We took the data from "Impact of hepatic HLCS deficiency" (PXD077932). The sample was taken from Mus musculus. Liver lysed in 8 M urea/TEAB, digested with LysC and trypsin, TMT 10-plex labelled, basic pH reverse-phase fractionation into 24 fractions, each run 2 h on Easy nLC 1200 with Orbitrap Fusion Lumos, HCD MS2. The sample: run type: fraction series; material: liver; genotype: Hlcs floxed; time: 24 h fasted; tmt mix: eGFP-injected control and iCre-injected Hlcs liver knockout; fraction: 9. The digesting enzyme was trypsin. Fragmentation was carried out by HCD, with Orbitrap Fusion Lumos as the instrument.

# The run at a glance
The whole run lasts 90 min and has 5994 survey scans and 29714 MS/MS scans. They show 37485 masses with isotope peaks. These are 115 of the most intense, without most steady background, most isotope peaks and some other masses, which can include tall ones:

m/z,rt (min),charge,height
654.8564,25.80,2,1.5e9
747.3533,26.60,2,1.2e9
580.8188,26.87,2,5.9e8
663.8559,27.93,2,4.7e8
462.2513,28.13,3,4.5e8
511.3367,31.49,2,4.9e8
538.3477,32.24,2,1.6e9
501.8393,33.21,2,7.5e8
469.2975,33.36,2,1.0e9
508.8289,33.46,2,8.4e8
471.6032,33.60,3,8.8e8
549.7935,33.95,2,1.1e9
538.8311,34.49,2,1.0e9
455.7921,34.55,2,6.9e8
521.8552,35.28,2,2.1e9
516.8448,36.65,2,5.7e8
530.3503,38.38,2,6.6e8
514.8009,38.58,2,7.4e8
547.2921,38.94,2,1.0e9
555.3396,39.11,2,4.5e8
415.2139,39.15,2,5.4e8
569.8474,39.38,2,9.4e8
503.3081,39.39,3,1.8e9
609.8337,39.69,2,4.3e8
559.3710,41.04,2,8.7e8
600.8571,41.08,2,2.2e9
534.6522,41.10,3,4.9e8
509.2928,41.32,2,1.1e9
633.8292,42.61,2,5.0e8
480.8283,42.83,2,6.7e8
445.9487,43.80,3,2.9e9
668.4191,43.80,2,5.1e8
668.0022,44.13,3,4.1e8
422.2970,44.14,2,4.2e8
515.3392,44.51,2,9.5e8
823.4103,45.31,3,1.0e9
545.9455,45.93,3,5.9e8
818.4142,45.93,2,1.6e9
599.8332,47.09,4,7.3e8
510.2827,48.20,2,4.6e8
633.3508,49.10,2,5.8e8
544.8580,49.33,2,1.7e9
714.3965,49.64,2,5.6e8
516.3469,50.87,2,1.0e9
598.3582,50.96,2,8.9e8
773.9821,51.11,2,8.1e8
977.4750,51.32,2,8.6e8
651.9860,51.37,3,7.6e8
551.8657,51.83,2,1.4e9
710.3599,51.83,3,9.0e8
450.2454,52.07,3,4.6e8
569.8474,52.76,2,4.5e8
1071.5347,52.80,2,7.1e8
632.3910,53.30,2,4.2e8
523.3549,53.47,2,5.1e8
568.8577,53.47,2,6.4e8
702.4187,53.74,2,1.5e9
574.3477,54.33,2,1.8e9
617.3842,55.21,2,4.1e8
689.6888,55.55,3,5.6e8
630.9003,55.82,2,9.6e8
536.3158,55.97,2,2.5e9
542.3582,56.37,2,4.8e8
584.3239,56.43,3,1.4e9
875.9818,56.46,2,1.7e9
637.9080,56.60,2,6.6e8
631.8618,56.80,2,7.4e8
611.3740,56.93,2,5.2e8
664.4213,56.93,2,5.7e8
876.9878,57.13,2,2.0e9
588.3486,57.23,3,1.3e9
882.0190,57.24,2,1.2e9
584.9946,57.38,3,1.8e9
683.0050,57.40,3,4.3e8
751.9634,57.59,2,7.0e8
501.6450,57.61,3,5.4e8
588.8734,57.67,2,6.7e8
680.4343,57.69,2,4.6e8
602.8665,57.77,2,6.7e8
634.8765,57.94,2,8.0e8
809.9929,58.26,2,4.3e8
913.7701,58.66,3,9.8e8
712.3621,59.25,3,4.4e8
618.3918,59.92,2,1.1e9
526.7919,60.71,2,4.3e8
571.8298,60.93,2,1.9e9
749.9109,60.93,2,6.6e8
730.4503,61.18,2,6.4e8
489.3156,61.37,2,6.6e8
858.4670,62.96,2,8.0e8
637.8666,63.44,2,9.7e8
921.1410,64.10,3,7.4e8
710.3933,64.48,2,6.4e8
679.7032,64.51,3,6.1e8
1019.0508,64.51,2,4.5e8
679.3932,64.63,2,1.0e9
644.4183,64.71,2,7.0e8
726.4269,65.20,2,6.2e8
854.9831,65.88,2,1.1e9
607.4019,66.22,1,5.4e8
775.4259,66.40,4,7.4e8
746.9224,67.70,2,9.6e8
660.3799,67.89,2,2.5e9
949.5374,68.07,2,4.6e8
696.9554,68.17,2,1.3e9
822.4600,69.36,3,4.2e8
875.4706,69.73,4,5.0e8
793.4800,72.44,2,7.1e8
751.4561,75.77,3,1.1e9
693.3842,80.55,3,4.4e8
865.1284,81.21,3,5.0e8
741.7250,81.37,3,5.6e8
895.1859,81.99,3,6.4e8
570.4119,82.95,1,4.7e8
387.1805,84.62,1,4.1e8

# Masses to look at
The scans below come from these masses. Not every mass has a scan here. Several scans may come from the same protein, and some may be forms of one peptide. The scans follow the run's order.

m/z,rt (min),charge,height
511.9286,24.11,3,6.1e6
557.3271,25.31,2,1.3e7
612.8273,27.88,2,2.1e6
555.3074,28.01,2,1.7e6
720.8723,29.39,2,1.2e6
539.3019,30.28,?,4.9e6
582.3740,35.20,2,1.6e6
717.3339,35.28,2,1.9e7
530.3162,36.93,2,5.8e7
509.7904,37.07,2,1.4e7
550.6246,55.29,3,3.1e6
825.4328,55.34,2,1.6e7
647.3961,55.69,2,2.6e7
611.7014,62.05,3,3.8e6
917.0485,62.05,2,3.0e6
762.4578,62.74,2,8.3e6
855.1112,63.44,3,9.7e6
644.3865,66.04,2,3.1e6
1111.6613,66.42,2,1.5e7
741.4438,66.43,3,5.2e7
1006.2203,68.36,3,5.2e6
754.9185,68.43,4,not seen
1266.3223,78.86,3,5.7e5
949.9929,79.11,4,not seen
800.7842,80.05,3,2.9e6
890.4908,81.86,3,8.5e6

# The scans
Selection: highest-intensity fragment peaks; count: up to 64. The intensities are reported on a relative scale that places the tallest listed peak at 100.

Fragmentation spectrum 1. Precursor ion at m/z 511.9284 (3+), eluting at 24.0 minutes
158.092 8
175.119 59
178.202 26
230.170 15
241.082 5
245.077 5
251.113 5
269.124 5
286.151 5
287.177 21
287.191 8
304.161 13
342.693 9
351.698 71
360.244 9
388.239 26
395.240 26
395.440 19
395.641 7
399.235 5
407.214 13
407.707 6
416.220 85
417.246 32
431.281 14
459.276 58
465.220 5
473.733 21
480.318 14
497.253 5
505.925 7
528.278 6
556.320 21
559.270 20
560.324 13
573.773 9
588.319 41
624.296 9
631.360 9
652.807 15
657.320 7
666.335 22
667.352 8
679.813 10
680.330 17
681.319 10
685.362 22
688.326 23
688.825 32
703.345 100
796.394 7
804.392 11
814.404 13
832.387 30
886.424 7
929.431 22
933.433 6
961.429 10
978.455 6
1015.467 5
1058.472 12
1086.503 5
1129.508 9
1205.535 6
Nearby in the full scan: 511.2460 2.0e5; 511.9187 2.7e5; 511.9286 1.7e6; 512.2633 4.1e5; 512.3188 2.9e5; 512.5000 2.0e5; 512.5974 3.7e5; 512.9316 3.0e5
Proposed peptide: [TMT6plex]-GTAEDEERLER
Chance of being right: 0.99
Protein: Carnosine N-methyltransferase (Carnmt1, Q80UY1)
Peak identities: 703.345 = b5 | 416.220 = y6^2+ | 351.698 = y5^2+ | 175.119 = y1 | 459.276 = b3 | 588.319 = b4 | 417.246 = y3 | 832.387 = b6 | 388.239 = b2 | 685.362 = y5-NH3 | 929.431 = y7-NH3 | 556.320 = y4-NH3 | 287.177 = y4^2+ | 473.733 = y7^2+ | 559.270 = b8^2+ | 680.330 = b10^2+ | 230.170 = whole tag | 431.281 = a3 | 407.214 = y6-H2O^2+ | 814.404 = y6-NH3 | 560.324 = a4 | 304.161 = y2 | 1058.472 = y8-NH3 | 804.392 = a6 | 961.429 = b7 | 1129.508 = y9-NH3 | 360.244 = a2 | 624.296 = y10^2+ | 573.773 = y9^2+ | 342.693 = y5-H2O^2+ | 158.092 = y1-NH3 | 287.191 = b1 | 505.925 = prec-H2O^3+ | 528.278 = EERL internal | 933.433 = a7 | 407.707 = y6-NH3^2+ | 286.151 = y2-H2O | 245.077 = ED internal | 465.220 = y7-NH3^2+ | 399.235 = y3-H2O

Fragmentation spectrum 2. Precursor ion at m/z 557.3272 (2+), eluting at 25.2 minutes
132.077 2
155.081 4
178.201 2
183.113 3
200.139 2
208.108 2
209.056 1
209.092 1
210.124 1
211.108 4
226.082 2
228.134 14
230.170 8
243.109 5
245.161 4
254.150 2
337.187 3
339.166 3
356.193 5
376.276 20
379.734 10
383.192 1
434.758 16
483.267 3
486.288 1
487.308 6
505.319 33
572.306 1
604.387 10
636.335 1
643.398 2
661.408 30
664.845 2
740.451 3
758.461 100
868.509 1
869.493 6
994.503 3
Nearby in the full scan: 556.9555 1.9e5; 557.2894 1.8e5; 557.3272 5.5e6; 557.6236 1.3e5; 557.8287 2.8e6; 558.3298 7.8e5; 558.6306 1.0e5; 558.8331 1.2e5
Proposed peptide: LNQPGVEK[TMT6plex]
Chance of being right: 0.99
Protein: Cordon-bleu protein-like 1 (Cobll1, Q3UMF0)
Peak identities: 758.461 = y5 | 505.319 = y2 | 661.408 = y4 | 376.276 = y1 | 434.758 = y6-H2O^2+ | 228.134 = b2 | 379.734 = y5^2+ | 604.387 = y3 | 230.170 = whole tag | 869.493 = y6-NH3 | 487.308 = y2-H2O | 356.193 = b3 | 243.109 = NQ internal | 211.108 = b2-NH3 | 155.081 = PG internal | 339.166 = b3-NH3 | 740.451 = y5-H2O | 200.139 = a2 | 254.150 = PGV internal | 643.398 = y4-H2O | 383.192 = PGVE internal | 868.509 = y6-H2O | 210.124 = b2-H2O

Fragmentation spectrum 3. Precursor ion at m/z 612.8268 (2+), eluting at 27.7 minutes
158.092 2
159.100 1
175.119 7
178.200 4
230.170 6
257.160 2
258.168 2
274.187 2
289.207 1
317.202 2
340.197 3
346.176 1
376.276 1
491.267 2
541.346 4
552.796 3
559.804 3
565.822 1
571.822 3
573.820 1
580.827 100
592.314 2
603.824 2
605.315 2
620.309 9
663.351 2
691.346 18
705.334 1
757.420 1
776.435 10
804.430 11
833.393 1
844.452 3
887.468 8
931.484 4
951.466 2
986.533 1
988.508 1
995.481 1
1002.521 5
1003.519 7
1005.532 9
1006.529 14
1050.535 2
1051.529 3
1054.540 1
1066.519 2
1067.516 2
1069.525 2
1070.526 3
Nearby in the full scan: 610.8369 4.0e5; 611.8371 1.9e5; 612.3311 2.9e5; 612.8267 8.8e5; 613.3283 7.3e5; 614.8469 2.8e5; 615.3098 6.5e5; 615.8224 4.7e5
Proposed peptide: [TMT6plex]-SSSEAIM[Oxidation]VR
Chance of being right: 0.99
Protein: Cordon-bleu protein-like 1 (Cobll1, Q3UMF0)
Peak identities: 580.827 = prec-CH4SO^2+ | 691.346 = b5 | 804.430 = b6 | 776.435 = a6 | 620.309 = b4 | 887.468 = b7-CH4SO | 175.119 = y1 | 230.170 = whole tag | 541.346 = y5-CH4SO | 844.452 = y8-CH4SO | 1050.535 = b8 | 592.314 = a4 | 603.824 = prec-H2O^2+ | 257.160 = y2-NH3 | 663.351 = a5 | 317.202 = b1 | 158.092 = y1-NH3 | 951.466 = b7 | 274.187 = y2 | 491.267 = b3 | 757.420 = y7-CH4SO | 986.533 = b8-CH4SO | 289.207 = a1

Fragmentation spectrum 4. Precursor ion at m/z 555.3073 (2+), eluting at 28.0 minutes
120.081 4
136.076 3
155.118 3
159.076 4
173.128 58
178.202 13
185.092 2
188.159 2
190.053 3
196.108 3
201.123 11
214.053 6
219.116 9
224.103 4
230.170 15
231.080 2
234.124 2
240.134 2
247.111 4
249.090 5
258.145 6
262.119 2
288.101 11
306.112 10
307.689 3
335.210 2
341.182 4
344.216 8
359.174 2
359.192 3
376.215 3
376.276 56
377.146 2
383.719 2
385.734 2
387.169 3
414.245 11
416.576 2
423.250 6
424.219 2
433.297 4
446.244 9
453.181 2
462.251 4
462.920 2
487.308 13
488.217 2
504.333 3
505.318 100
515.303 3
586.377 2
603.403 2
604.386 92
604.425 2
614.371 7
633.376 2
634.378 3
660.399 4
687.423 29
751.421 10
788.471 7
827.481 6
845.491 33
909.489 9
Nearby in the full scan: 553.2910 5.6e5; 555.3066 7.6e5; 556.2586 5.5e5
Proposed peptide: SIGTM[Oxidation]VEK[TMT6plex]
Chance of being right: 0.99
Protein: Mitochondrial intermediate peptidase (Mipep, A6H611)
Peak identities: 505.318 = y2 | 604.386 = y3 | 173.128 = a2 | 376.276 = y1 | 845.491 = y6-CH4SO | 687.423 = y4-CH4SO | 230.170 = whole tag | 487.308 = y2-H2O | 288.101 = GTM[Oxidation]-H2O internal | 201.123 = b2 | 306.112 = GTM[Oxidation] internal | 751.421 = y4 | 446.244 = y6-H2O^2+ | 909.489 = y6 | 219.116 = M[Oxidation]V-CO internal | 344.216 = y4-CH4SO^2+ | 788.471 = y5-CH4SO | 258.145 = b3 | 249.090 = TM[Oxidation] internal | 159.076 = GT internal | 341.182 = b4-H2O | 247.111 = M[Oxidation]V internal | 376.215 = y4^2+ | 359.192 = b4 | 586.377 = y3-H2O | 231.080 = TM[Oxidation]-H2O internal | 240.134 = b3-H2O | 488.217 = b5-H2O

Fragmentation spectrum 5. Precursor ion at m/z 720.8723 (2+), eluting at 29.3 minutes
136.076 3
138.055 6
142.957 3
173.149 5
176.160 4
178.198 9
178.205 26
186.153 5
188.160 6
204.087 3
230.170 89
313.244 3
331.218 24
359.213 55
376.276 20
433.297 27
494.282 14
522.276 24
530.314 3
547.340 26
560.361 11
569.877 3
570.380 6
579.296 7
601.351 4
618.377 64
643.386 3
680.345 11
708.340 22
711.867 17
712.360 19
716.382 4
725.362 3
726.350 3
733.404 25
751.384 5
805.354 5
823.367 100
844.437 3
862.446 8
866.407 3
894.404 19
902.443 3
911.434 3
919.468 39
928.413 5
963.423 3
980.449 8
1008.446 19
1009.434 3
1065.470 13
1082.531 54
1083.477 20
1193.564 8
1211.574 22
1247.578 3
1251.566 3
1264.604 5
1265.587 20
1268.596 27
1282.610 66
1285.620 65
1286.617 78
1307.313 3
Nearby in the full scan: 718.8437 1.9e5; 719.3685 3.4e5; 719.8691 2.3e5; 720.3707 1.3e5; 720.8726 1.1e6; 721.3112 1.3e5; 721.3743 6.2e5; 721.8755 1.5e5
Proposed peptide: [TMT6plex]-EYGEDANGK[TMT6plex]
Chance of being right: 0.99
Protein: Carnosine N-methyltransferase (Carnmt1, Q80UY1)
Peak identities: 823.367 = b5 | 230.170 = whole tag | 618.377 = y4 | 359.213 = b1 | 1082.531 = y8 | 919.468 = y7 | 433.297 = y2 | 547.340 = y3 | 733.404 = y5 | 331.218 = a1 | 522.276 = b2 | 708.340 = b4 | 376.276 = y1 | 1008.446 = b7 | 712.360 = prec-NH3^2+ | 894.404 = b6 | 711.867 = prec-H2O^2+ | 494.282 = a2 | 1065.470 = b8 | 680.345 = a4 | 862.446 = y6 | 980.449 = a7 | 579.296 = b3 | 805.354 = b5-H2O | 716.382 = y5-NH3 | 601.351 = y4-NH3 | 902.443 = y7-NH3 | 866.407 = a6 | 530.314 = y3-NH3 | 136.076 = imm Y | 844.437 = y6-H2O

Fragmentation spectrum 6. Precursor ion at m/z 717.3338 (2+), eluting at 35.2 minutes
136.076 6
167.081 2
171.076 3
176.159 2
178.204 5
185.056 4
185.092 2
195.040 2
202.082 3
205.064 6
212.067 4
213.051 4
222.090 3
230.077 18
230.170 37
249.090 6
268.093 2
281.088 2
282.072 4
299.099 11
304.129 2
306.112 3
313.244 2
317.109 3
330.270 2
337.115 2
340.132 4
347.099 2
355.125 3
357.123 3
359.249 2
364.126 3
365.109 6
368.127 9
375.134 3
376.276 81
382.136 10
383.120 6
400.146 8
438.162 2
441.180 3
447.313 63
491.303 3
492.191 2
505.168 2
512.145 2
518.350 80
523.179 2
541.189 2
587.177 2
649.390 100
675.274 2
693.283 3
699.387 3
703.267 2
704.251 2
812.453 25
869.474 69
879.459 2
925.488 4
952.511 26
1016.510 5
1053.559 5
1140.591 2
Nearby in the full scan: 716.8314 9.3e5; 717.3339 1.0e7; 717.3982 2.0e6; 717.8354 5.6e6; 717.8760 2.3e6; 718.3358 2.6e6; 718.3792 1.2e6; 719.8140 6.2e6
Proposed peptide: DNSTM[Oxidation]GYMAAK[TMT6plex]
Chance of being right: 0.99
Protein: Heat shock protein HSP 90-alpha (Hsp90aa1, P07901)
Peak identities: 649.390 = y4 | 376.276 = y1 | 518.350 = y3 | 869.474 = y6 | 447.313 = y2 | 230.170 = whole tag | 952.511 = y7-CH4SO | 812.453 = y5 | 230.077 = b2 | 299.099 = b3-H2O | 368.127 = M[Oxidation]GY internal | 400.146 = b4-H2O | 205.064 = M[Oxidation]G internal | 249.090 = TM[Oxidation] internal | 136.076 = imm Y | 1016.510 = y7 | 1053.559 = y8-CH4SO | 212.067 = b2-H2O | 213.051 = b2-NH3 | 202.082 = a2 | 306.112 = TM[Oxidation]G internal | 317.109 = b3 | 359.249 = y1-NH3 | 1140.591 = y9-CH4SO

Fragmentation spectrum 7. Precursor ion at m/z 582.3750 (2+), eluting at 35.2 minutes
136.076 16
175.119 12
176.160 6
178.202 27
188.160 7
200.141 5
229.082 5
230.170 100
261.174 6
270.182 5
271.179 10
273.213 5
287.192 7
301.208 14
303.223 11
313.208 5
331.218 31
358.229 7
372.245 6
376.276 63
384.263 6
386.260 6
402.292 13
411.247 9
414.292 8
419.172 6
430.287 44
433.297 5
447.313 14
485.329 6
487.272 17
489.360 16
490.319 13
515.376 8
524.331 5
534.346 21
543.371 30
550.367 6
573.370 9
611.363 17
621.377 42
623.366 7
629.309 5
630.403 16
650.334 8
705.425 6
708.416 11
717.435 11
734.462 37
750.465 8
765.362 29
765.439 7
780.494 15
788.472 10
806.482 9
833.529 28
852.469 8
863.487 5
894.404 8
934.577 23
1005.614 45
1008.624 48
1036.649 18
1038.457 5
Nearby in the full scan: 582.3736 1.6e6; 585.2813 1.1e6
Proposed peptide: [TMT6plex]-TVISSAK[TMT6plex]
Chance of being right: 0.99
Protein: E3 ubiquitin-protein ligase RNF181 (Rnf181, Q9CY62)
Peak identities: 230.170 = whole tag | 376.276 = y1 | 430.287 = b2 | 621.377 = y4 | 734.462 = y5 | 331.218 = b1 | 543.371 = b3 | 833.529 = y6 | 534.346 = y3 | 630.403 = b4 | 447.313 = y2 | 402.292 = a2 | 717.435 = b5 | 303.223 = a1 | 788.472 = b6 | 573.370 = prec-H2O^2+ | 515.376 = a3

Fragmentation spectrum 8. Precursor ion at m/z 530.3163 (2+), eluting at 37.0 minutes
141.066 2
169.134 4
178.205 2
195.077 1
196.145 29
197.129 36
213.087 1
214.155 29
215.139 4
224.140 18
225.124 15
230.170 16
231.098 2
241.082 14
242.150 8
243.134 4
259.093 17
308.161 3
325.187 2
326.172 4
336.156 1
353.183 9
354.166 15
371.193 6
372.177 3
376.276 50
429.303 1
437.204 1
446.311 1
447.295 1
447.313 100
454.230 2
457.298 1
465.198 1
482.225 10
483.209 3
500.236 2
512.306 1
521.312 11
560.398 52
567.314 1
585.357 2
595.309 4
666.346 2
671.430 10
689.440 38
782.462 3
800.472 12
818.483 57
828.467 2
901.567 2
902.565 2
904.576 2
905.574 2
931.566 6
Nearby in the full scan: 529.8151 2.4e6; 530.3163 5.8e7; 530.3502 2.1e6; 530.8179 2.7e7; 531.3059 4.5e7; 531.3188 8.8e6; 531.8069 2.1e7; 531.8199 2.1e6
Proposed peptide: QLEELAK[TMT6plex]
Chance of being right: 0.99
Protein: Glutathione synthetase (Gss, P51855)
Peak identities: 447.313 = y2 | 818.483 = y5 | 560.398 = y3 | 376.276 = y1 | 689.440 = y4 | 214.155 = a2 | 224.140 = b2-H2O | 259.093 = EE internal | 230.170 = whole tag | 354.166 = b3-NH3 | 225.124 = b2-NH3 | 241.082 = EE-H2O internal | 800.472 = y5-H2O | 521.312 = prec-H2O^2+ | 671.430 = y4-H2O | 482.225 = b4-H2O | 353.183 = b3-H2O | 242.150 = b2 | 371.193 = b3 | 931.566 = y6 | 243.134 = LE internal | 215.139 = LE-CO internal | 595.309 = b5-H2O | 372.177 = LEE internal | 483.209 = b4-NH3 | 231.098 = EE-CO internal | 666.346 = b6-H2O | 500.236 = b4 | 429.303 = y2-H2O

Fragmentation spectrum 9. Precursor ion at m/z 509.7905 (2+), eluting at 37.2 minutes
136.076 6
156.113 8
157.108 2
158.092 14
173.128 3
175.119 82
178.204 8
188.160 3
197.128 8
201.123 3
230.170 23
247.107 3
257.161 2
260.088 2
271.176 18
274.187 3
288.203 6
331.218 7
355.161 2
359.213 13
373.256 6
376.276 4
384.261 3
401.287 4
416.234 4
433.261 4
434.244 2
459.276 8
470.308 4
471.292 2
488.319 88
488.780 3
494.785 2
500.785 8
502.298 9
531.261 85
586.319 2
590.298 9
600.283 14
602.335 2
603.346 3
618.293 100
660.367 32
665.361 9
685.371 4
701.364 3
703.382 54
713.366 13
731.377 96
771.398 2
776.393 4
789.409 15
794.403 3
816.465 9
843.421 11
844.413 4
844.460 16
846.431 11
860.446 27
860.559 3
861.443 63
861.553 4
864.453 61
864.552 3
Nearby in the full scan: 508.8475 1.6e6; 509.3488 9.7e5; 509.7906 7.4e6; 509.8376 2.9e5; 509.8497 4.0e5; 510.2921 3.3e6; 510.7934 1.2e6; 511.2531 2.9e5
Proposed peptide: [TMT6plex]-EGDSLLR
Chance of being right: 0.99
Protein: Protein transport protein Sec31A (Sec31a, Q3UPL0)
Peak identities: 618.293 = b4 | 731.377 = b5 | 488.319 = y4 | 531.261 = b3 | 175.119 = y1 | 703.382 = a5 | 660.367 = y6 | 230.170 = whole tag | 271.176 = y2-NH3 | 844.460 = b6 | 158.092 = y1-NH3 | 600.283 = b4-H2O | 359.213 = b1 | 713.366 = b5-H2O | 590.298 = a4 | 816.465 = a6 | 500.785 = prec-H2O^2+ | 331.218 = a1 | 288.203 = y2 | 416.234 = b2 | 470.308 = y4-H2O | 401.287 = y3 | 603.346 = y5 | 201.123 = SL internal | 173.128 = SL-CO internal | 384.261 = y3-NH3 | 471.292 = y4-NH3 | 586.319 = y5-NH3 | 260.088 = GDS internal | 157.108 = y1-H2O

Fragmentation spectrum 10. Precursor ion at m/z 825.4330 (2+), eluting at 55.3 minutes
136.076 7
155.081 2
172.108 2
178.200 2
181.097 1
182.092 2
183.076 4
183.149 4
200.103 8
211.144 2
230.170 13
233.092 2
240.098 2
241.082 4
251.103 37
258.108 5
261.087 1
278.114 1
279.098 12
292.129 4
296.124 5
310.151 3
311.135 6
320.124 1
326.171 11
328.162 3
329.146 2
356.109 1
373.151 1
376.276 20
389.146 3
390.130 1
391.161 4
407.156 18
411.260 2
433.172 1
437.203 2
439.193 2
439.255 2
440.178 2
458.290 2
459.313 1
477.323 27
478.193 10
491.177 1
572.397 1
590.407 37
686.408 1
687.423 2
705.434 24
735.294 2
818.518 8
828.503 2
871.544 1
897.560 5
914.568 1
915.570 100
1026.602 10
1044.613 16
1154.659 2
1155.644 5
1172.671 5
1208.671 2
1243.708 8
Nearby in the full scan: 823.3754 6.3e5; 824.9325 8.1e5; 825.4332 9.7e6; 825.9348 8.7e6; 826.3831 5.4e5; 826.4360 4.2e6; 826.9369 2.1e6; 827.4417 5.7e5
Proposed peptide: DYQAQEPLDLTK[TMT6plex]
Chance of being right: 0.99
Protein: Cordon-bleu protein-like 1 (Cobll1, Q3UMF0)
Peak identities: 915.570 = y6 | 251.103 = a2 | 590.407 = y3 | 477.323 = y2 | 705.434 = y4 | 376.276 = y1 | 407.156 = b3 | 1044.613 = y7 | 230.170 = whole tag | 279.098 = b2 | 326.171 = PLD internal | 478.193 = b4 | 1026.602 = y7-H2O | 818.518 = y5 | 200.103 = QA internal | 1243.708 = y9 | 136.076 = imm Y | 311.135 = AQE-H2O internal | 1155.644 = y8-NH3 | 897.560 = y6-H2O | 1172.671 = y8 | 258.108 = QE internal | 292.129 = YQ internal | 183.149 = PL-CO internal | 328.162 = QAQ internal | 389.146 = b3-H2O | 329.146 = AQE internal | 1154.659 = y8-H2O | 240.098 = QE-H2O internal | 172.108 = QA-CO internal | 735.294 = b6 | 458.290 = y6^2+ | 211.144 = PL internal | 687.423 = y4-H2O | 439.255 = PLDL internal | 572.397 = y3-H2O | 261.087 = b2-H2O | 390.130 = b3-NH3 | 459.313 = y2-H2O

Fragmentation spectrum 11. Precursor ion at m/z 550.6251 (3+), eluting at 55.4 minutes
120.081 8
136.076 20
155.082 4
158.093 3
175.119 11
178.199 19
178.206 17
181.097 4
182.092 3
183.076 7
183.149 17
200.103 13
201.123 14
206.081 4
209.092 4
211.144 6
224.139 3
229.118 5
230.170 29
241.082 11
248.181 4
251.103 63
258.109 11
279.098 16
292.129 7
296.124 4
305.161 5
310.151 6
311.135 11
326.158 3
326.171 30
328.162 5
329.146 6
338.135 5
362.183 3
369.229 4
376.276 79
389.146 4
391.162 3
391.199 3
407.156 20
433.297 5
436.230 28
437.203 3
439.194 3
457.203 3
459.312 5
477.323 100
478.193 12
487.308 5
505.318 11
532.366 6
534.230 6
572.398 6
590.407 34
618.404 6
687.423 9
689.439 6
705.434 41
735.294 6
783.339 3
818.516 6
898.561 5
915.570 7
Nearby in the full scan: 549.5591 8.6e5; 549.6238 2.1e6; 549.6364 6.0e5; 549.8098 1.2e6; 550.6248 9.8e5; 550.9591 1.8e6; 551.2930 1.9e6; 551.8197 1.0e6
Same neutral mass as scan 10, in a different charge state and at about the same time. Shared peaks include that scan's b4, b6, y1, y2, y3, y4, y5 and y6.
Proposed peptide: DYQAQEPLDLTK[TMT6plex]
Chance of being right: 0.99
Protein: Cordon-bleu protein-like 1 (Cobll1, Q3UMF0)
Peak identities: 477.323 = y2 | 376.276 = y1 | 251.103 = a2 | 705.434 = y4 | 590.407 = y3 | 326.171 = PLD internal | 230.170 = whole tag | 136.076 = imm Y | 407.156 = b3 | 183.149 = PL-CO internal | 279.098 = b2 | 201.123 = LD-CO internal | 200.103 = QA internal | 478.193 = b4 | 311.135 = AQE-H2O internal | 258.109 = QE internal | 687.423 = y4-H2O | 915.570 = y6 | 292.129 = YQ internal | 211.144 = PL internal | 329.146 = AQE internal | 572.398 = y3-H2O | 735.294 = b6 | 818.516 = y5 | 229.118 = LD internal | 328.162 = QAQ internal | 459.312 = y2-H2O | 389.146 = b3-H2O | 457.203 = QAQE internal

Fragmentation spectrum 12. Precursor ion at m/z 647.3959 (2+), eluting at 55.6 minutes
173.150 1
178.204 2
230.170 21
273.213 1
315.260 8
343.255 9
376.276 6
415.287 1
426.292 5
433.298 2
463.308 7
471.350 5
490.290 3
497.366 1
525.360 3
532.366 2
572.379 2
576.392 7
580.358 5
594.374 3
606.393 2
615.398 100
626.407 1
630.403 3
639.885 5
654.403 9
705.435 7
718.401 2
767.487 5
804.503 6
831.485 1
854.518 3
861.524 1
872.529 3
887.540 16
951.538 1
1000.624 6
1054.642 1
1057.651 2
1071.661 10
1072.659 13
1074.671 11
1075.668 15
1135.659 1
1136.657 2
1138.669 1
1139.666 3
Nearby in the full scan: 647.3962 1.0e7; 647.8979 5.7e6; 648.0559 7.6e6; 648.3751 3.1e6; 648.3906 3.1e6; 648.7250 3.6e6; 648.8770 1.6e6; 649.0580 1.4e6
Proposed peptide: [TMT6plex]-LM[Oxidation]VELSK[TMT6plex]
Chance of being right: 0.99
Protein: T-complex protein 1 subunit epsilon (Cct5, P80316)
Peak identities: 615.398 = prec-CH4SO^2+ | 230.170 = whole tag | 887.540 = y6-CH4SO | 654.403 = b4-CH4SO | 343.255 = b1 | 315.260 = a1 | 576.392 = y3 | 705.435 = y4 | 463.308 = y2 | 804.503 = y5 | 376.276 = y1 | 767.487 = b5-CH4SO | 426.292 = b2-CH4SO | 525.360 = b3-CH4SO | 490.290 = b2 | 854.518 = b6-CH4SO | 718.401 = b4 | 951.538 = y6 | 831.485 = b5

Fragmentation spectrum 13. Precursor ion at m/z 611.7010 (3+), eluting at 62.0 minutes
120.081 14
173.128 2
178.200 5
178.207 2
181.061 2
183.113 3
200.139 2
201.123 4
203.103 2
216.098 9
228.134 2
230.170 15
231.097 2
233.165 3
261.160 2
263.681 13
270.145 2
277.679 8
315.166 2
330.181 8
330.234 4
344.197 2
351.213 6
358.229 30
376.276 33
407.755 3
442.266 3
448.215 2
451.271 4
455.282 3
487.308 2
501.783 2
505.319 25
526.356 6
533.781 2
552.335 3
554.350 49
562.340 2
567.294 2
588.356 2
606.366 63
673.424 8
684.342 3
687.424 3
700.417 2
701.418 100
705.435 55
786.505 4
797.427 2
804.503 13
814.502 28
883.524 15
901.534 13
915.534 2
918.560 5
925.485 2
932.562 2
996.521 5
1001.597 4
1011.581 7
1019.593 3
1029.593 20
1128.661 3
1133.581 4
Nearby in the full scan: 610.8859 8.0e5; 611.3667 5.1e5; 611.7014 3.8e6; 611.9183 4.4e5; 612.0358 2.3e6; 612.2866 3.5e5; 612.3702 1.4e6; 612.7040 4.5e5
Proposed peptide: [TMT6plex]-QPVFISQVVTEK[TMT6plex]
Chance of being right: 0.99
Protein: Protein transport protein Sec31A (Sec31a, Q3UPL0)
Peak identities: 701.418 = b4 | 606.366 = y3 | 705.435 = y4 | 554.350 = b3 | 376.276 = y1 | 358.229 = b1 | 814.502 = b5 | 505.319 = y2 | 1029.593 = b7 | 230.170 = whole tag | 883.524 = b6-H2O | 120.081 = imm F | 804.503 = y5 | 901.534 = b6 | 216.098 = SQ internal | 673.424 = a4 | 1011.581 = b7-H2O | 526.356 = a3 | 1001.597 = a7 | 786.505 = a5 | 330.234 = a1 | 201.123 = IS internal | 687.424 = y4-H2O | 183.113 = IS-H2O internal | 233.165 = FI-CO internal | 1128.661 = b8 | 455.282 = b2 | 1019.593 = y7 | 173.128 = IS-CO internal | 487.308 = y2-H2O | 231.097 = TE internal | 588.356 = y3-H2O | 315.166 = SQV internal | 261.160 = FI internal | 932.562 = y6 | 501.783 = y7-NH3^2+ | 200.139 = QV-CO internal | 915.534 = y6-NH3 | 203.103 = TE-CO internal | 228.134 = QV internal | 344.197 = PVF internal

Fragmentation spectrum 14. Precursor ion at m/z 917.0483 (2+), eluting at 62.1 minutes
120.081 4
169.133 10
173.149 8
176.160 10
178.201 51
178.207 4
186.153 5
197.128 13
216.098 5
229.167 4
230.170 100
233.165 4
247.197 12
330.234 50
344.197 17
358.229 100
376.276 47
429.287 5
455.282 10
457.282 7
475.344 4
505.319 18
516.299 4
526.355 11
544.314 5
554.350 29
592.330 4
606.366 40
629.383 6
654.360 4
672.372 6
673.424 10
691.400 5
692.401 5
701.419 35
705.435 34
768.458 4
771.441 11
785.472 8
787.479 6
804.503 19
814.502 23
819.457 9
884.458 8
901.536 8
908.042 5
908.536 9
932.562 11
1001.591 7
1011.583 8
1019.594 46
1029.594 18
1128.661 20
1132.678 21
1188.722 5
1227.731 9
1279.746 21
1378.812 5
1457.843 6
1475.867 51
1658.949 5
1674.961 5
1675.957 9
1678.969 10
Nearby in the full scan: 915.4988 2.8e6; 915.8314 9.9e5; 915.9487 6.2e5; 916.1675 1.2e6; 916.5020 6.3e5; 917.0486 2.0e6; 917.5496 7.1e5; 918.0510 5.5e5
Same neutral mass as scan 13, at another charge and at about the same time. Recurring here: scan 13's b8, y1, y2, y3, y4, y5, y6 and y7.
Proposed peptide: [TMT6plex]-QPVFISQVVTEK[TMT6plex]
Chance of being right: 0.99
Protein: Protein transport protein Sec31A (Sec31a, Q3UPL0)
Peak identities: 230.170 = whole tag | 358.229 = b1 | 1475.867 = y11 | 330.234 = a1 | 376.276 = y1 | 1019.594 = y7 | 606.366 = y3 | 701.419 = b4 | 705.435 = y4 | 554.350 = b3 | 814.502 = b5 | 1279.746 = y9 | 1132.678 = y8 | 1128.661 = b8 | 804.503 = y5 | 1029.594 = b7 | 505.319 = y2 | 344.197 = PVF internal | 197.128 = PV internal | 526.355 = a3 | 932.562 = y6 | 455.282 = b2 | 169.133 = PV-CO internal | 673.424 = a4 | 1227.731 = b9 | 908.536 = prec-NH3^2+ | 901.536 = b6 | 1011.583 = b7-H2O | 457.282 = PVFI internal | 1001.591 = y7-H2O | 787.479 = y5-NH3 | 672.372 = PVFISQ internal | 544.314 = PVFIS internal | 216.098 = SQ internal | 1378.812 = y10 | 908.042 = prec-H2O^2+ | 120.081 = imm F

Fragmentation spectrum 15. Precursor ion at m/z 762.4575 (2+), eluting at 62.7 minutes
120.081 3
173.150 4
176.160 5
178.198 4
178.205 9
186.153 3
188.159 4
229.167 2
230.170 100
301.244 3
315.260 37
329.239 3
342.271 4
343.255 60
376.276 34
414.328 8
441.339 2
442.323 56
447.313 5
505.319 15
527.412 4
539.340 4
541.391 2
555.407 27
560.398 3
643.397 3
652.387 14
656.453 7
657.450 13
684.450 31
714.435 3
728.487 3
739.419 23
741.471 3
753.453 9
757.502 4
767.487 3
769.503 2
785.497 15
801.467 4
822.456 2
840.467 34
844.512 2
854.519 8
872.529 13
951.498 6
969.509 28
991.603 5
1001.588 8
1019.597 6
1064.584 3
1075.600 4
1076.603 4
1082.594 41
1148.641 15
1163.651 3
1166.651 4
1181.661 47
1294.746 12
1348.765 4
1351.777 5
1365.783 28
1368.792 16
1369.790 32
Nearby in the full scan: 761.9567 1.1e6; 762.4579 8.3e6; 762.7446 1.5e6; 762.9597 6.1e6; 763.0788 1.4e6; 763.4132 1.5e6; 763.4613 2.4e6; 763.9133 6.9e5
Proposed peptide: [TMT6plex]-IVLETSFEK[TMT6plex]
Chance of being right: 0.99
Protein: Sulfotransferase 1C2 (Sult1c2, Q9D939)
Peak identities: 230.170 = whole tag | 343.255 = b1 | 442.323 = b2 | 1181.661 = y8 | 1082.594 = y7 | 315.260 = a1 | 840.467 = y5 | 376.276 = y1 | 684.450 = b4 | 969.509 = y6 | 555.407 = b3 | 739.419 = y4 | 505.319 = y2 | 1148.641 = b8 | 785.497 = b5 | 652.387 = y3 | 872.529 = b6 | 753.453 = prec-H2O^2+ | 414.328 = a2 | 854.519 = b6-H2O | 1001.588 = b7-H2O | 656.453 = a4 | 951.498 = y6-H2O | 1019.597 = b7 | 991.603 = a7 | 527.412 = a3 | 757.502 = a5 | 1163.651 = y8-H2O | 120.081 = imm F | 1064.584 = y7-H2O | 767.487 = b5-H2O | 822.456 = y5-H2O

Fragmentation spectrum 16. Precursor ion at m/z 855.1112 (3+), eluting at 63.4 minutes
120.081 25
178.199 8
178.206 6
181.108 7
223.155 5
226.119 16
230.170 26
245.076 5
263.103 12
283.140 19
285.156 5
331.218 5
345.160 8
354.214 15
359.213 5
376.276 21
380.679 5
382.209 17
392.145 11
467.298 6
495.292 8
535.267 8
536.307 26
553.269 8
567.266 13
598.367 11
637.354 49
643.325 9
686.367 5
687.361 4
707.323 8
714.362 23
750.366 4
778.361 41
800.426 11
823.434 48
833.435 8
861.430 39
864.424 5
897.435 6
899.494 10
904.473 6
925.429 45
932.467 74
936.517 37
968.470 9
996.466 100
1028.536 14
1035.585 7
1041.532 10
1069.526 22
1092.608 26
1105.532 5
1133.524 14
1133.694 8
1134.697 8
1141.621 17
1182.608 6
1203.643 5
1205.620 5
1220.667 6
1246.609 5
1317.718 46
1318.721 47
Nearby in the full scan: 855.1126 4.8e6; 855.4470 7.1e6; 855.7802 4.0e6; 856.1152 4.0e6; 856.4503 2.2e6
Proposed peptide: [TMT6plex]-EM[Oxidation]NSAFAHLPQGVLWTC[Carbamidomethyl]K[TMT6plex]
Chance of being right: 0.99
Protein: UDP-glucuronosyltransferase 3A2 (Ugt3a2, Q8JZZ0) (or a close relative)
Peak identities: 996.466 = b7 | 932.467 = b7-CH4SO | 637.354 = y3 | 823.434 = y4 | 1318.721 = y9 13C | 1317.718 = y9 | 925.429 = b6 | 778.361 = b5 | 861.430 = b6-CH4SO | 936.517 = y5 | 1092.608 = y7 | 536.307 = y2 | 230.170 = whole tag | 120.081 = imm F | 714.362 = b5-CH4SO | 1069.526 = b8-CH4SO | 376.276 = y1 | 283.140 = PQG internal | 382.209 = PQGV internal | 226.119 = PQ internal | 1133.524 = b8 | 567.266 = b8^2+ | 643.325 = b4-CH4SO | 968.470 = a7 | 707.323 = b4 | 495.292 = PQGVL internal | 1035.585 = y6 | 897.435 = a6 | 1182.608 = b9-CH4SO | 1220.667 = y8 | 1105.532 = a8 | 359.213 = b1 | 331.218 = a1 | 1246.609 = b9 | 1203.643 = y8-NH3 | 285.156 = QGV internal | 750.366 = a5

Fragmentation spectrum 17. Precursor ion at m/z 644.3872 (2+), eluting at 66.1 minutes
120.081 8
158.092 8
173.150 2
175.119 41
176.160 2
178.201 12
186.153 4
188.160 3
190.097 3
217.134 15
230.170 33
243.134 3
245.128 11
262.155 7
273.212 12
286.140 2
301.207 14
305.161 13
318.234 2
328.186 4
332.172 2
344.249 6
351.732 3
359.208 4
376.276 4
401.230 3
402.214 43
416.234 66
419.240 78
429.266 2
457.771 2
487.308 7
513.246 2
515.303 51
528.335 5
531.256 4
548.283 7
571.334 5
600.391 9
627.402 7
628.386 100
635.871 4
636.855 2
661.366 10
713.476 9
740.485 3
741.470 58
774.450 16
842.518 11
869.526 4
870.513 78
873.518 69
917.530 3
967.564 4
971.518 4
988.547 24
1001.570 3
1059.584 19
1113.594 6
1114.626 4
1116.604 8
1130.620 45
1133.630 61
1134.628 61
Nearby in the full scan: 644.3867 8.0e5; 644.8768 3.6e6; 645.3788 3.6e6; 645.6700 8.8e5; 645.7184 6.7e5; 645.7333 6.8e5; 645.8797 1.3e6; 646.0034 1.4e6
Proposed peptide: [TMT6plex]-AAGVVLEMIR
Chance of being right: 0.99
Protein: RuvB-like 2 (Ruvbl2, Q9WTM5)
Peak identities: 419.240 = y3 | 402.214 = y3-NH3 | 175.119 = y1 | 230.170 = whole tag | 301.207 = b1 | 273.212 = a1 | 661.366 = y5 | 158.092 = y1-NH3 | 627.402 = b5 | 548.283 = y4 | 344.249 = a2 | 528.335 = b4 | 869.526 = b7 | 635.871 = prec-NH3^2+ | 531.256 = y4-NH3 | 740.485 = b6 | 401.230 = y3-H2O | 429.266 = b3
Looks chimeric with: [TMT6plex]-ADVLLEPFR, 2+, precursor 644.88. Ions: 416.234 = b2 | 515.303 = b3 | 628.386 = b4 | 741.470 = b5 | 774.450 = y6 | 870.513 = b6 | 873.518 = y7 | 967.564 = b7 | 988.547 = y8 | 1114.626 = b8

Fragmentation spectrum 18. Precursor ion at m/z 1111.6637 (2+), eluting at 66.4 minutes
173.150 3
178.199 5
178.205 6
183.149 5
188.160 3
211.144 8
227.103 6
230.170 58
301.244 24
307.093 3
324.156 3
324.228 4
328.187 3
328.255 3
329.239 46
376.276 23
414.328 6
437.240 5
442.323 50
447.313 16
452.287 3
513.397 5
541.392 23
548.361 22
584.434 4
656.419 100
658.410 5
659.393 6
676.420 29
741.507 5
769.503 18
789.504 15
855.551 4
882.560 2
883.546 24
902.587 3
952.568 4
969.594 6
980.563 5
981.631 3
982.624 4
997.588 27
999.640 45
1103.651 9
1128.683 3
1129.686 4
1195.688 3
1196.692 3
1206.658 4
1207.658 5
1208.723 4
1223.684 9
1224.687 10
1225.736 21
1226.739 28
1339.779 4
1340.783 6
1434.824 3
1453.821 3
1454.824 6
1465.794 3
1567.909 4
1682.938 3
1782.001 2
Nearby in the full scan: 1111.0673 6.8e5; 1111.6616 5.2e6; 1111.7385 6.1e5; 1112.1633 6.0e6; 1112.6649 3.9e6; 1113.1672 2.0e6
Proposed peptide: [TMT6plex]-VLVDINNPEPLIQTAK[TMT6plex]
Chance of being right: 0.99
Protein: T-complex protein 1 subunit epsilon (Cct5, P80316)
Peak identities: 656.419 = b4 | 230.170 = whole tag | 442.323 = b2 | 329.239 = b1 | 999.640 = y7 | 676.420 = y4 | 1226.739 = y9 13C | 997.588 = b7 | 883.546 = b6 | 301.244 = a1 | 541.392 = b3 | 376.276 = y1 | 548.361 = y3 | 1225.736 = y9 | 769.503 = b5 | 447.313 = y2 | 789.504 = y5 | 1224.687 = b9 13C | 1223.684 = b9 | 211.144 = PL internal | 659.393 = y4-NH3 | 227.103 = PE internal | 414.328 = a2 | 969.594 = a7 | 1340.783 = y10 13C | 980.563 = b7-NH3 | 513.397 = a3 | 658.410 = y4-H2O | 1207.658 = b9-NH3 13C | 183.149 = PL-CO internal | 741.507 = a5 | 437.240 = PEPL internal | 324.228 = PLI internal | 855.551 = a6 | 1206.658 = b9-NH3 | 1339.779 = y10 | 1129.686 = y8 13C | 902.587 = y6 | 452.287 = PLIQ internal | 1196.692 = a9 13C | 324.156 = PEP internal | 328.187 = LVD internal | 1453.821 = y11 | 1128.683 = y8 | 1195.688 = a9 | 981.631 = y7-H2O

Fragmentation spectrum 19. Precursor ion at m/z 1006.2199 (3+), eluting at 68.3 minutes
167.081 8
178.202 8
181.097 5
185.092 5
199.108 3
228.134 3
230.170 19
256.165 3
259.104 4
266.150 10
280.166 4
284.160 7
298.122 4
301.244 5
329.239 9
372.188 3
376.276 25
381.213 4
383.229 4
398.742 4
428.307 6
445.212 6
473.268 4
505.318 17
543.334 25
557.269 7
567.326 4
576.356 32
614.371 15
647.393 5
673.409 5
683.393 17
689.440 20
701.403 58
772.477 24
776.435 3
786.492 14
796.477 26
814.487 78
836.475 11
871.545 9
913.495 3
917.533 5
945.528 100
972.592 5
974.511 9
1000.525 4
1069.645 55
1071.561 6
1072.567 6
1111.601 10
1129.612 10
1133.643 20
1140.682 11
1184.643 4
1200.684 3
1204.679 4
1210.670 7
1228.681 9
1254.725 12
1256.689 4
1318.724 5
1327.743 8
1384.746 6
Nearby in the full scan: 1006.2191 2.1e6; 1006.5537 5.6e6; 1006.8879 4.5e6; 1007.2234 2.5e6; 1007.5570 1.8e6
Proposed peptide: [TMT6plex]-VVDASIMPSVVSGNLNAPTVM[Oxidation]IAEK[TMT6plex]
Chance of being right: 0.99
Protein: Choline dehydrogenase, mitochondrial (Chdh, Q8BJ64)
Peak identities: 945.528 = b7 | 814.487 = b6 | 701.403 = b5 | 1069.645 = y8-CH4SO | 576.356 = y3 | 796.477 = b6-H2O | 376.276 = y1 | 543.334 = b3 | 772.477 = y5-CH4SO | 1133.643 = y8 | 689.440 = y4 | 230.170 = whole tag | 505.318 = y2 | 683.393 = b5-H2O | 614.371 = b4 | 786.492 = a6 | 1254.725 = y10-CH4SO | 836.475 = y5 | 1140.682 = y9-CH4SO | 1129.612 = b9 | 1111.601 = b9-H2O | 266.150 = PSV-H2O internal | 1228.681 = b10 | 329.239 = b1 | 871.545 = y6-CH4SO | 1327.743 = b11 | 167.081 = PS-H2O internal | 1210.670 = b10-H2O | 284.160 = PSV internal | 428.307 = b2 | 445.212 = PTVM[Oxidation] internal | 185.092 = PS internal | 1318.724 = y10 | 673.409 = a5 | 972.592 = y7-CH4SO | 301.244 = a1 | 181.097 = PT-H2O internal | 917.533 = y6-H2O | 383.229 = PSVV internal | 280.166 = y3-NH3^2+ | 567.326 = y8^2+ | 1204.679 = y9 | 259.104 = SGN internal | 228.134 = NL internal | 372.188 = SGNL internal | 199.108 = PT internal | 1200.684 = a10

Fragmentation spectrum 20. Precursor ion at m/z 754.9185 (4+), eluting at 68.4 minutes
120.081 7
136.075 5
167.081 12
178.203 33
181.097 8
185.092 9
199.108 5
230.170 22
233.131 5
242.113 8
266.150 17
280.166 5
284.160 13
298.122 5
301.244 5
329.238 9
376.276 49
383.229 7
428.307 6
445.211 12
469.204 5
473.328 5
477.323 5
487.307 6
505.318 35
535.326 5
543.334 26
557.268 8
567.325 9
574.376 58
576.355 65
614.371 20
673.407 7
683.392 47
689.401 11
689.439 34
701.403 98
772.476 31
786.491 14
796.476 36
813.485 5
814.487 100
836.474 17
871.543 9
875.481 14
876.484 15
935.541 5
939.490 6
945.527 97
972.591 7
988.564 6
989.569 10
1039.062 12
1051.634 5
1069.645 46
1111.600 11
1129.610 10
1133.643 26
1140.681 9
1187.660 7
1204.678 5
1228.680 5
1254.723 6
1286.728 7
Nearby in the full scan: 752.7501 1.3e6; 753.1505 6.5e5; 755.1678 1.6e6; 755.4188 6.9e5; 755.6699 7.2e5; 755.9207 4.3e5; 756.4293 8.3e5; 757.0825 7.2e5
Same neutral mass as scan 19, at another charge and at about the same time. Shared peaks include that scan's y1, y2, y3, y4, y5, y8, y8^2+ and y9.
Proposed peptide: [TMT6plex]-VVDASIMPSVVSGNLNAPTVM[Oxidation]IAEK[TMT6plex]
Chance of being right: 0.99
Protein: Choline dehydrogenase, mitochondrial (Chdh, Q8BJ64)
Peak identities: 814.487 = b6 | 701.403 = b5 | 945.527 = b7 | 576.355 = y3 | 376.276 = y1 | 683.392 = b5-H2O | 1069.645 = y8-CH4SO | 796.476 = b6-H2O | 505.318 = y2 | 689.439 = y4 | 772.476 = y5-CH4SO | 1133.643 = y8 | 543.334 = b3 | 230.170 = whole tag | 614.371 = b4 | 836.474 = y5 | 266.150 = PSV-H2O internal | 786.491 = a6 | 284.160 = PSV internal | 445.211 = PTVM[Oxidation] internal | 167.081 = PS-H2O internal | 1111.600 = b9-H2O | 1129.610 = b9 | 871.543 = y6-CH4SO | 185.092 = PS internal | 329.238 = b1 | 567.325 = y8^2+ | 1140.681 = y9-CH4SO | 181.097 = PT-H2O internal | 673.407 = a5 | 1187.660 = y9-NH3 | 383.229 = PSVV internal | 972.591 = y7-CH4SO | 1254.723 = y10-CH4SO | 428.307 = b2 | 487.307 = y2-H2O | 301.244 = a1 | 935.541 = y6 | 199.108 = PT internal | 535.326 = y8-CH4SO^2+ | 280.166 = y3-NH3^2+ | 1204.678 = y9 | 1228.680 = b10

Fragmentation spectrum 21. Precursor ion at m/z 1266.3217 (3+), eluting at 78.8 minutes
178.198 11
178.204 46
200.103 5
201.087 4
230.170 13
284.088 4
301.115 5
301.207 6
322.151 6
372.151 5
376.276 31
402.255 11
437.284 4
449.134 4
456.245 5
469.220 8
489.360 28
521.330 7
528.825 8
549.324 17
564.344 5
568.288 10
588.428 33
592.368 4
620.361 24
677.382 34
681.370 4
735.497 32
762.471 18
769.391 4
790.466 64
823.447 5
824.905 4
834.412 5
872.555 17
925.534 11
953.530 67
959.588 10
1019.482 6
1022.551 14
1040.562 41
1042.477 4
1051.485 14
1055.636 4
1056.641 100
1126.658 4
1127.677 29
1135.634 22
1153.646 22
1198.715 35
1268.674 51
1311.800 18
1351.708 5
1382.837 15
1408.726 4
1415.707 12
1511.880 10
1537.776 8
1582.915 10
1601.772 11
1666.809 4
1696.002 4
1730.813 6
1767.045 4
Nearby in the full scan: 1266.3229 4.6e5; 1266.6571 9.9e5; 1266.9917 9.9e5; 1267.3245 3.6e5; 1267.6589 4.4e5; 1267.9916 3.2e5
Proposed peptide: [TMT6plex]-ATFAGLYSLDM[Oxidation]GEEGDQAIAEALAAPSHFVLK[TMT6plex]
Chance of being right: 0.99
Protein: Glutathione synthetase (Gss, P51855)
Peak identities: 1056.641 = y7 | 953.530 = b7 | 790.466 = b6 | 1268.674 = b10 | 1040.562 = b8 | 1198.715 = y9 | 677.382 = b5 | 588.428 = y3 | 735.497 = y4 | 376.276 = y1 | 1127.677 = y8 | 489.360 = y2 | 620.361 = b4 | 1135.634 = b9-H2O | 1153.646 = b9 | 762.471 = a6 | 1311.800 = y10 | 872.555 = y5 | 549.324 = b3 | 1382.837 = y11 | 1022.551 = b8-H2O | 230.170 = whole tag | 1415.707 = b11 | 1601.772 = b13 | 402.255 = b2 | 925.534 = a7 | 1582.915 = y13 | 959.588 = y6 | 568.288 = PSHFV internal | 1511.880 = y12 | 1537.776 = b13-CH4SO | 469.220 = PSHF internal | 528.825 = y7^2+ | 521.330 = a3 | 322.151 = PSH internal | 301.207 = b1 | 1730.813 = b14 | 1351.708 = b11-CH4SO | 372.151 = GDQA internal | 564.344 = y8^2+ | 200.103 = QA internal | 301.115 = GDQ internal | 681.370 = PSHFVL internal | 1408.726 = b12-CH4SO | 592.368 = a4 | 449.134 = DM[Oxidation]GE internal | 1666.809 = b14-CH4SO | 201.087 = AE internal | 1767.045 = y15 | 1696.002 = y14

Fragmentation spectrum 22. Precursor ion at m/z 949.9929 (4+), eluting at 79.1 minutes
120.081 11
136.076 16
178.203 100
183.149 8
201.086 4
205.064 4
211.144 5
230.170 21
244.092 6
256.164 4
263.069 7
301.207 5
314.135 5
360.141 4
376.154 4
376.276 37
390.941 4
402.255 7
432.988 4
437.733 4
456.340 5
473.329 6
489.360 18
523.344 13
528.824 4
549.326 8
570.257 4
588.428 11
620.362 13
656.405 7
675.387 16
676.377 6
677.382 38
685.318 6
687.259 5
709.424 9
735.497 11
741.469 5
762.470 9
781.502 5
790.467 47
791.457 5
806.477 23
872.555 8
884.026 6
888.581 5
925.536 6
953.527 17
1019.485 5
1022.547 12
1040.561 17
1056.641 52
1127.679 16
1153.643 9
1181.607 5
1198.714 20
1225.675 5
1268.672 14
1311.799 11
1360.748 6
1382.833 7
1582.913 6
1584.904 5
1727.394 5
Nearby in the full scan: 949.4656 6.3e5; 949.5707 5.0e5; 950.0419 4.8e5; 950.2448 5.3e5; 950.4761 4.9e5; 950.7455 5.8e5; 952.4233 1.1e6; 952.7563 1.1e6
Same neutral mass as scan 21, in a different charge state and at about the same time. Recurring here: that scan's y5, y7, y7^2+, y8, y9, y10, y11 and y13.
Proposed peptide: [TMT6plex]-ATFAGLYSLDM[Oxidation]GEEGDQAIAEALAAPSHFVLK[TMT6plex]
Chance of being right: 0.99
Protein: Glutathione synthetase (Gss, P51855)
Peak identities: 1056.641 = y7 | 790.467 = b6 | 677.382 = b5 | 376.276 = y1 | 230.170 = whole tag | 1198.714 = y9 | 489.360 = y2 | 1040.561 = b8 | 953.527 = b7 | 1127.679 = y8 | 136.076 = imm Y | 1268.672 = b10 | 620.362 = b4 | 1022.547 = b8-H2O | 588.428 = y3 | 735.497 = y4 | 1311.799 = y10 | 120.081 = imm F | 1153.643 = b9 | 762.470 = a6 | 872.555 = y5 | 549.326 = b3 | 1382.833 = y11 | 656.405 = y10^2+ | 402.255 = b2 | 263.069 = DM[Oxidation] internal | 925.536 = a7 | 1582.913 = y13 | 244.092 = DQ internal | 884.026 = y15^2+ | 301.207 = b1 | 528.824 = y7^2+ | 201.086 = AE internal | 376.154 = LDM[Oxidation] internal | 205.064 = M[Oxidation]G internal | 256.164 = AIA internal

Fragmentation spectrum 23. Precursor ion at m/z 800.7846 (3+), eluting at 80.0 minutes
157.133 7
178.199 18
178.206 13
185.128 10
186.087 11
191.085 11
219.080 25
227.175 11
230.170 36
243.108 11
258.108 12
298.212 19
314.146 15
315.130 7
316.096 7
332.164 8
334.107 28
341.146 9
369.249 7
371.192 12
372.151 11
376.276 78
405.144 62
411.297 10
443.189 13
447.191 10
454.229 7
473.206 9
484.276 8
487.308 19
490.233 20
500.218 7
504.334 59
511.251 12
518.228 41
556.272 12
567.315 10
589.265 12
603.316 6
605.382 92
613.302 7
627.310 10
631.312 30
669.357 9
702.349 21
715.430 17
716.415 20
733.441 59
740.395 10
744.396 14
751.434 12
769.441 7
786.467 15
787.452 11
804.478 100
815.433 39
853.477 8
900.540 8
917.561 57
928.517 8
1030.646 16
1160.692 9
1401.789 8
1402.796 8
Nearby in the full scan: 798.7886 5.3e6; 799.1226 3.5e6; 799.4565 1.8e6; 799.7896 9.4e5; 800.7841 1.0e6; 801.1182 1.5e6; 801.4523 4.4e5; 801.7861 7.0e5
Proposed peptide: M[Oxidation]ADAIILAIAGGQELLAQTQK[TMT6plex]
Chance of being right: 0.99
Protein: Protein transport protein Sec31A (Sec31a, Q3UPL0)
Peak identities: 804.478 = y5 | 605.382 = y3 | 376.276 = y1 | 405.144 = b4 | 504.334 = y2 | 733.441 = y4 | 917.561 = y6 | 518.228 = b5 | 815.433 = b8 | 230.170 = whole tag | 631.312 = b6 | 334.107 = b3 | 219.080 = b2 | 490.233 = a5 | 716.415 = y4-NH3 | 487.308 = y2-NH3 | 298.212 = AII internal | 715.430 = y4-H2O | 1030.646 = y7 | 786.467 = y5-H2O | 314.146 = AGGQ internal | 744.396 = b7 | 258.108 = QE internal | 371.192 = QEL internal | 751.434 = b8-CH4SO | 243.108 = GGQ internal | 186.087 = GQ internal | 191.085 = a2 | 372.151 = GGQE internal | 787.452 = y5-NH3 | 227.175 = II internal | 567.315 = b6-CH4SO | 185.128 = AI internal | 411.297 = AIIL internal | 341.146 = b4-CH4SO | 1402.796 = y11 13C | 928.517 = b9 | 1401.789 = y11 | 900.540 = y6-NH3 | 484.276 = QELL internal | 454.229 = b5-CH4SO | 315.130 = GQE internal | 613.302 = b6-H2O | 316.096 = b3-H2O | 369.249 = LAIA internal | 157.133 = AI-CO internal | 500.218 = b5-H2O | 603.316 = a6

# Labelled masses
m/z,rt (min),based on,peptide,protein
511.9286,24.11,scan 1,[TMT6plex]-GTAEDEERLER,Carnmt1
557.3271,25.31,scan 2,LNQPGVEK[TMT6plex],Cobll1
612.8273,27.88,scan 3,[TMT6plex]-SSSEAIM[Oxidation]VR,Cobll1
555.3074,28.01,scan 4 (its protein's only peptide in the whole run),SIGTM[Oxidation]VEK[TMT6plex],Mipep (rests on one peptide)
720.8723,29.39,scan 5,[TMT6plex]-EYGEDANGK[TMT6plex],Carnmt1
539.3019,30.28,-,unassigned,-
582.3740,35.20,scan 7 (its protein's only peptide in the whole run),[TMT6plex]-TVISSAK[TMT6plex],Rnf181 (rests on one peptide)
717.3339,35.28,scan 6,DNSTM[Oxidation]GYMAAK[TMT6plex],Hsp90aa1
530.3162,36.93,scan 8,QLEELAK[TMT6plex],Gss
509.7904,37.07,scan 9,[TMT6plex]-EGDSLLR,Sec31a
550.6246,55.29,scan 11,DYQAQEPLDLTK[TMT6plex],Cobll1
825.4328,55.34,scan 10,DYQAQEPLDLTK[TMT6plex],Cobll1
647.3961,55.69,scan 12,[TMT6plex]-LM[Oxidation]VELSK[TMT6plex],Cct5
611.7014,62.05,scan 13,[TMT6plex]-QPVFISQVVTEK[TMT6plex],Sec31a
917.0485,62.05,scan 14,[TMT6plex]-QPVFISQVVTEK[TMT6plex],Sec31a
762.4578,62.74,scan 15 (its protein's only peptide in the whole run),[TMT6plex]-IVLETSFEK[TMT6plex],Sult1c2 (rests on one peptide)
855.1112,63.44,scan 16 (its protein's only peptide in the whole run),[TMT6plex]-EM[Oxidation]NSAFAHLPQGVLWTC[Carbamidomethyl]K[TMT6plex],Ugt3a2 (or a close relative) (rests on one peptide)
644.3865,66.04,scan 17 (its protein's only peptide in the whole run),[TMT6plex]-AAGVVLEMIR,Ruvbl2 (rests on one peptide)
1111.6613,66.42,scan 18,[TMT6plex]-VLVDINNPEPLIQTAK[TMT6plex],Cct5
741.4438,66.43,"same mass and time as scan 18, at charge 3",[TMT6plex]-VLVDINNPEPLIQTAK[TMT6plex],Cct5
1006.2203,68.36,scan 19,[TMT6plex]-VVDASIMPSVVSGNLNAPTVM[Oxidation]IAEK[TMT6plex],Chdh
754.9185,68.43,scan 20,[TMT6plex]-VVDASIMPSVVSGNLNAPTVM[Oxidation]IAEK[TMT6plex],Chdh
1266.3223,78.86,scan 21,[TMT6plex]-ATFAGLYSLDM[Oxidation]GEEGDQAIAEALAAPSHFVLK[TMT6plex],Gss
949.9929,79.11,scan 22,[TMT6plex]-ATFAGLYSLDM[Oxidation]GEEGDQAIAEALAAPSHFVLK[TMT6plex],Gss
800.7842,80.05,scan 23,M[Oxidation]ADAIILAIAGGQELLAQTQK[TMT6plex],Sec31a
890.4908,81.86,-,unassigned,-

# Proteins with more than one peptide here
- Scans 1 and 5: 2 peptides of Carnosine N-methyltransferase (Carnmt1, Q80UY1). These scans cover residues 44-54 and 129-137 of its 400 residues.
- Scans 2, 3, 10 and 11: 3 peptides of Cordon-bleu protein-like 1 (Cobll1, Q3UMF0). These scans cover residues 236-247, 373-381 and 673-680 of its 1273 residues.
- Scans 8, 21 and 22: 2 peptides of Glutathione synthetase (Gss, P51855). These scans cover residues 14-20 and 333-364 of its 474 residues.
- Scans 9, 13, 14 and 23: 3 peptides of Protein transport protein Sec31A (Sec31a, Q3UPL0). These scans cover residues 424-435, 594-614 and 678-684 of its 1230 residues.
- Scans 12 and 18: 2 peptides of T-complex protein 1 subunit epsilon (Cct5, P80316). These scans cover residues 90-96 and 155-170 of its 541 residues.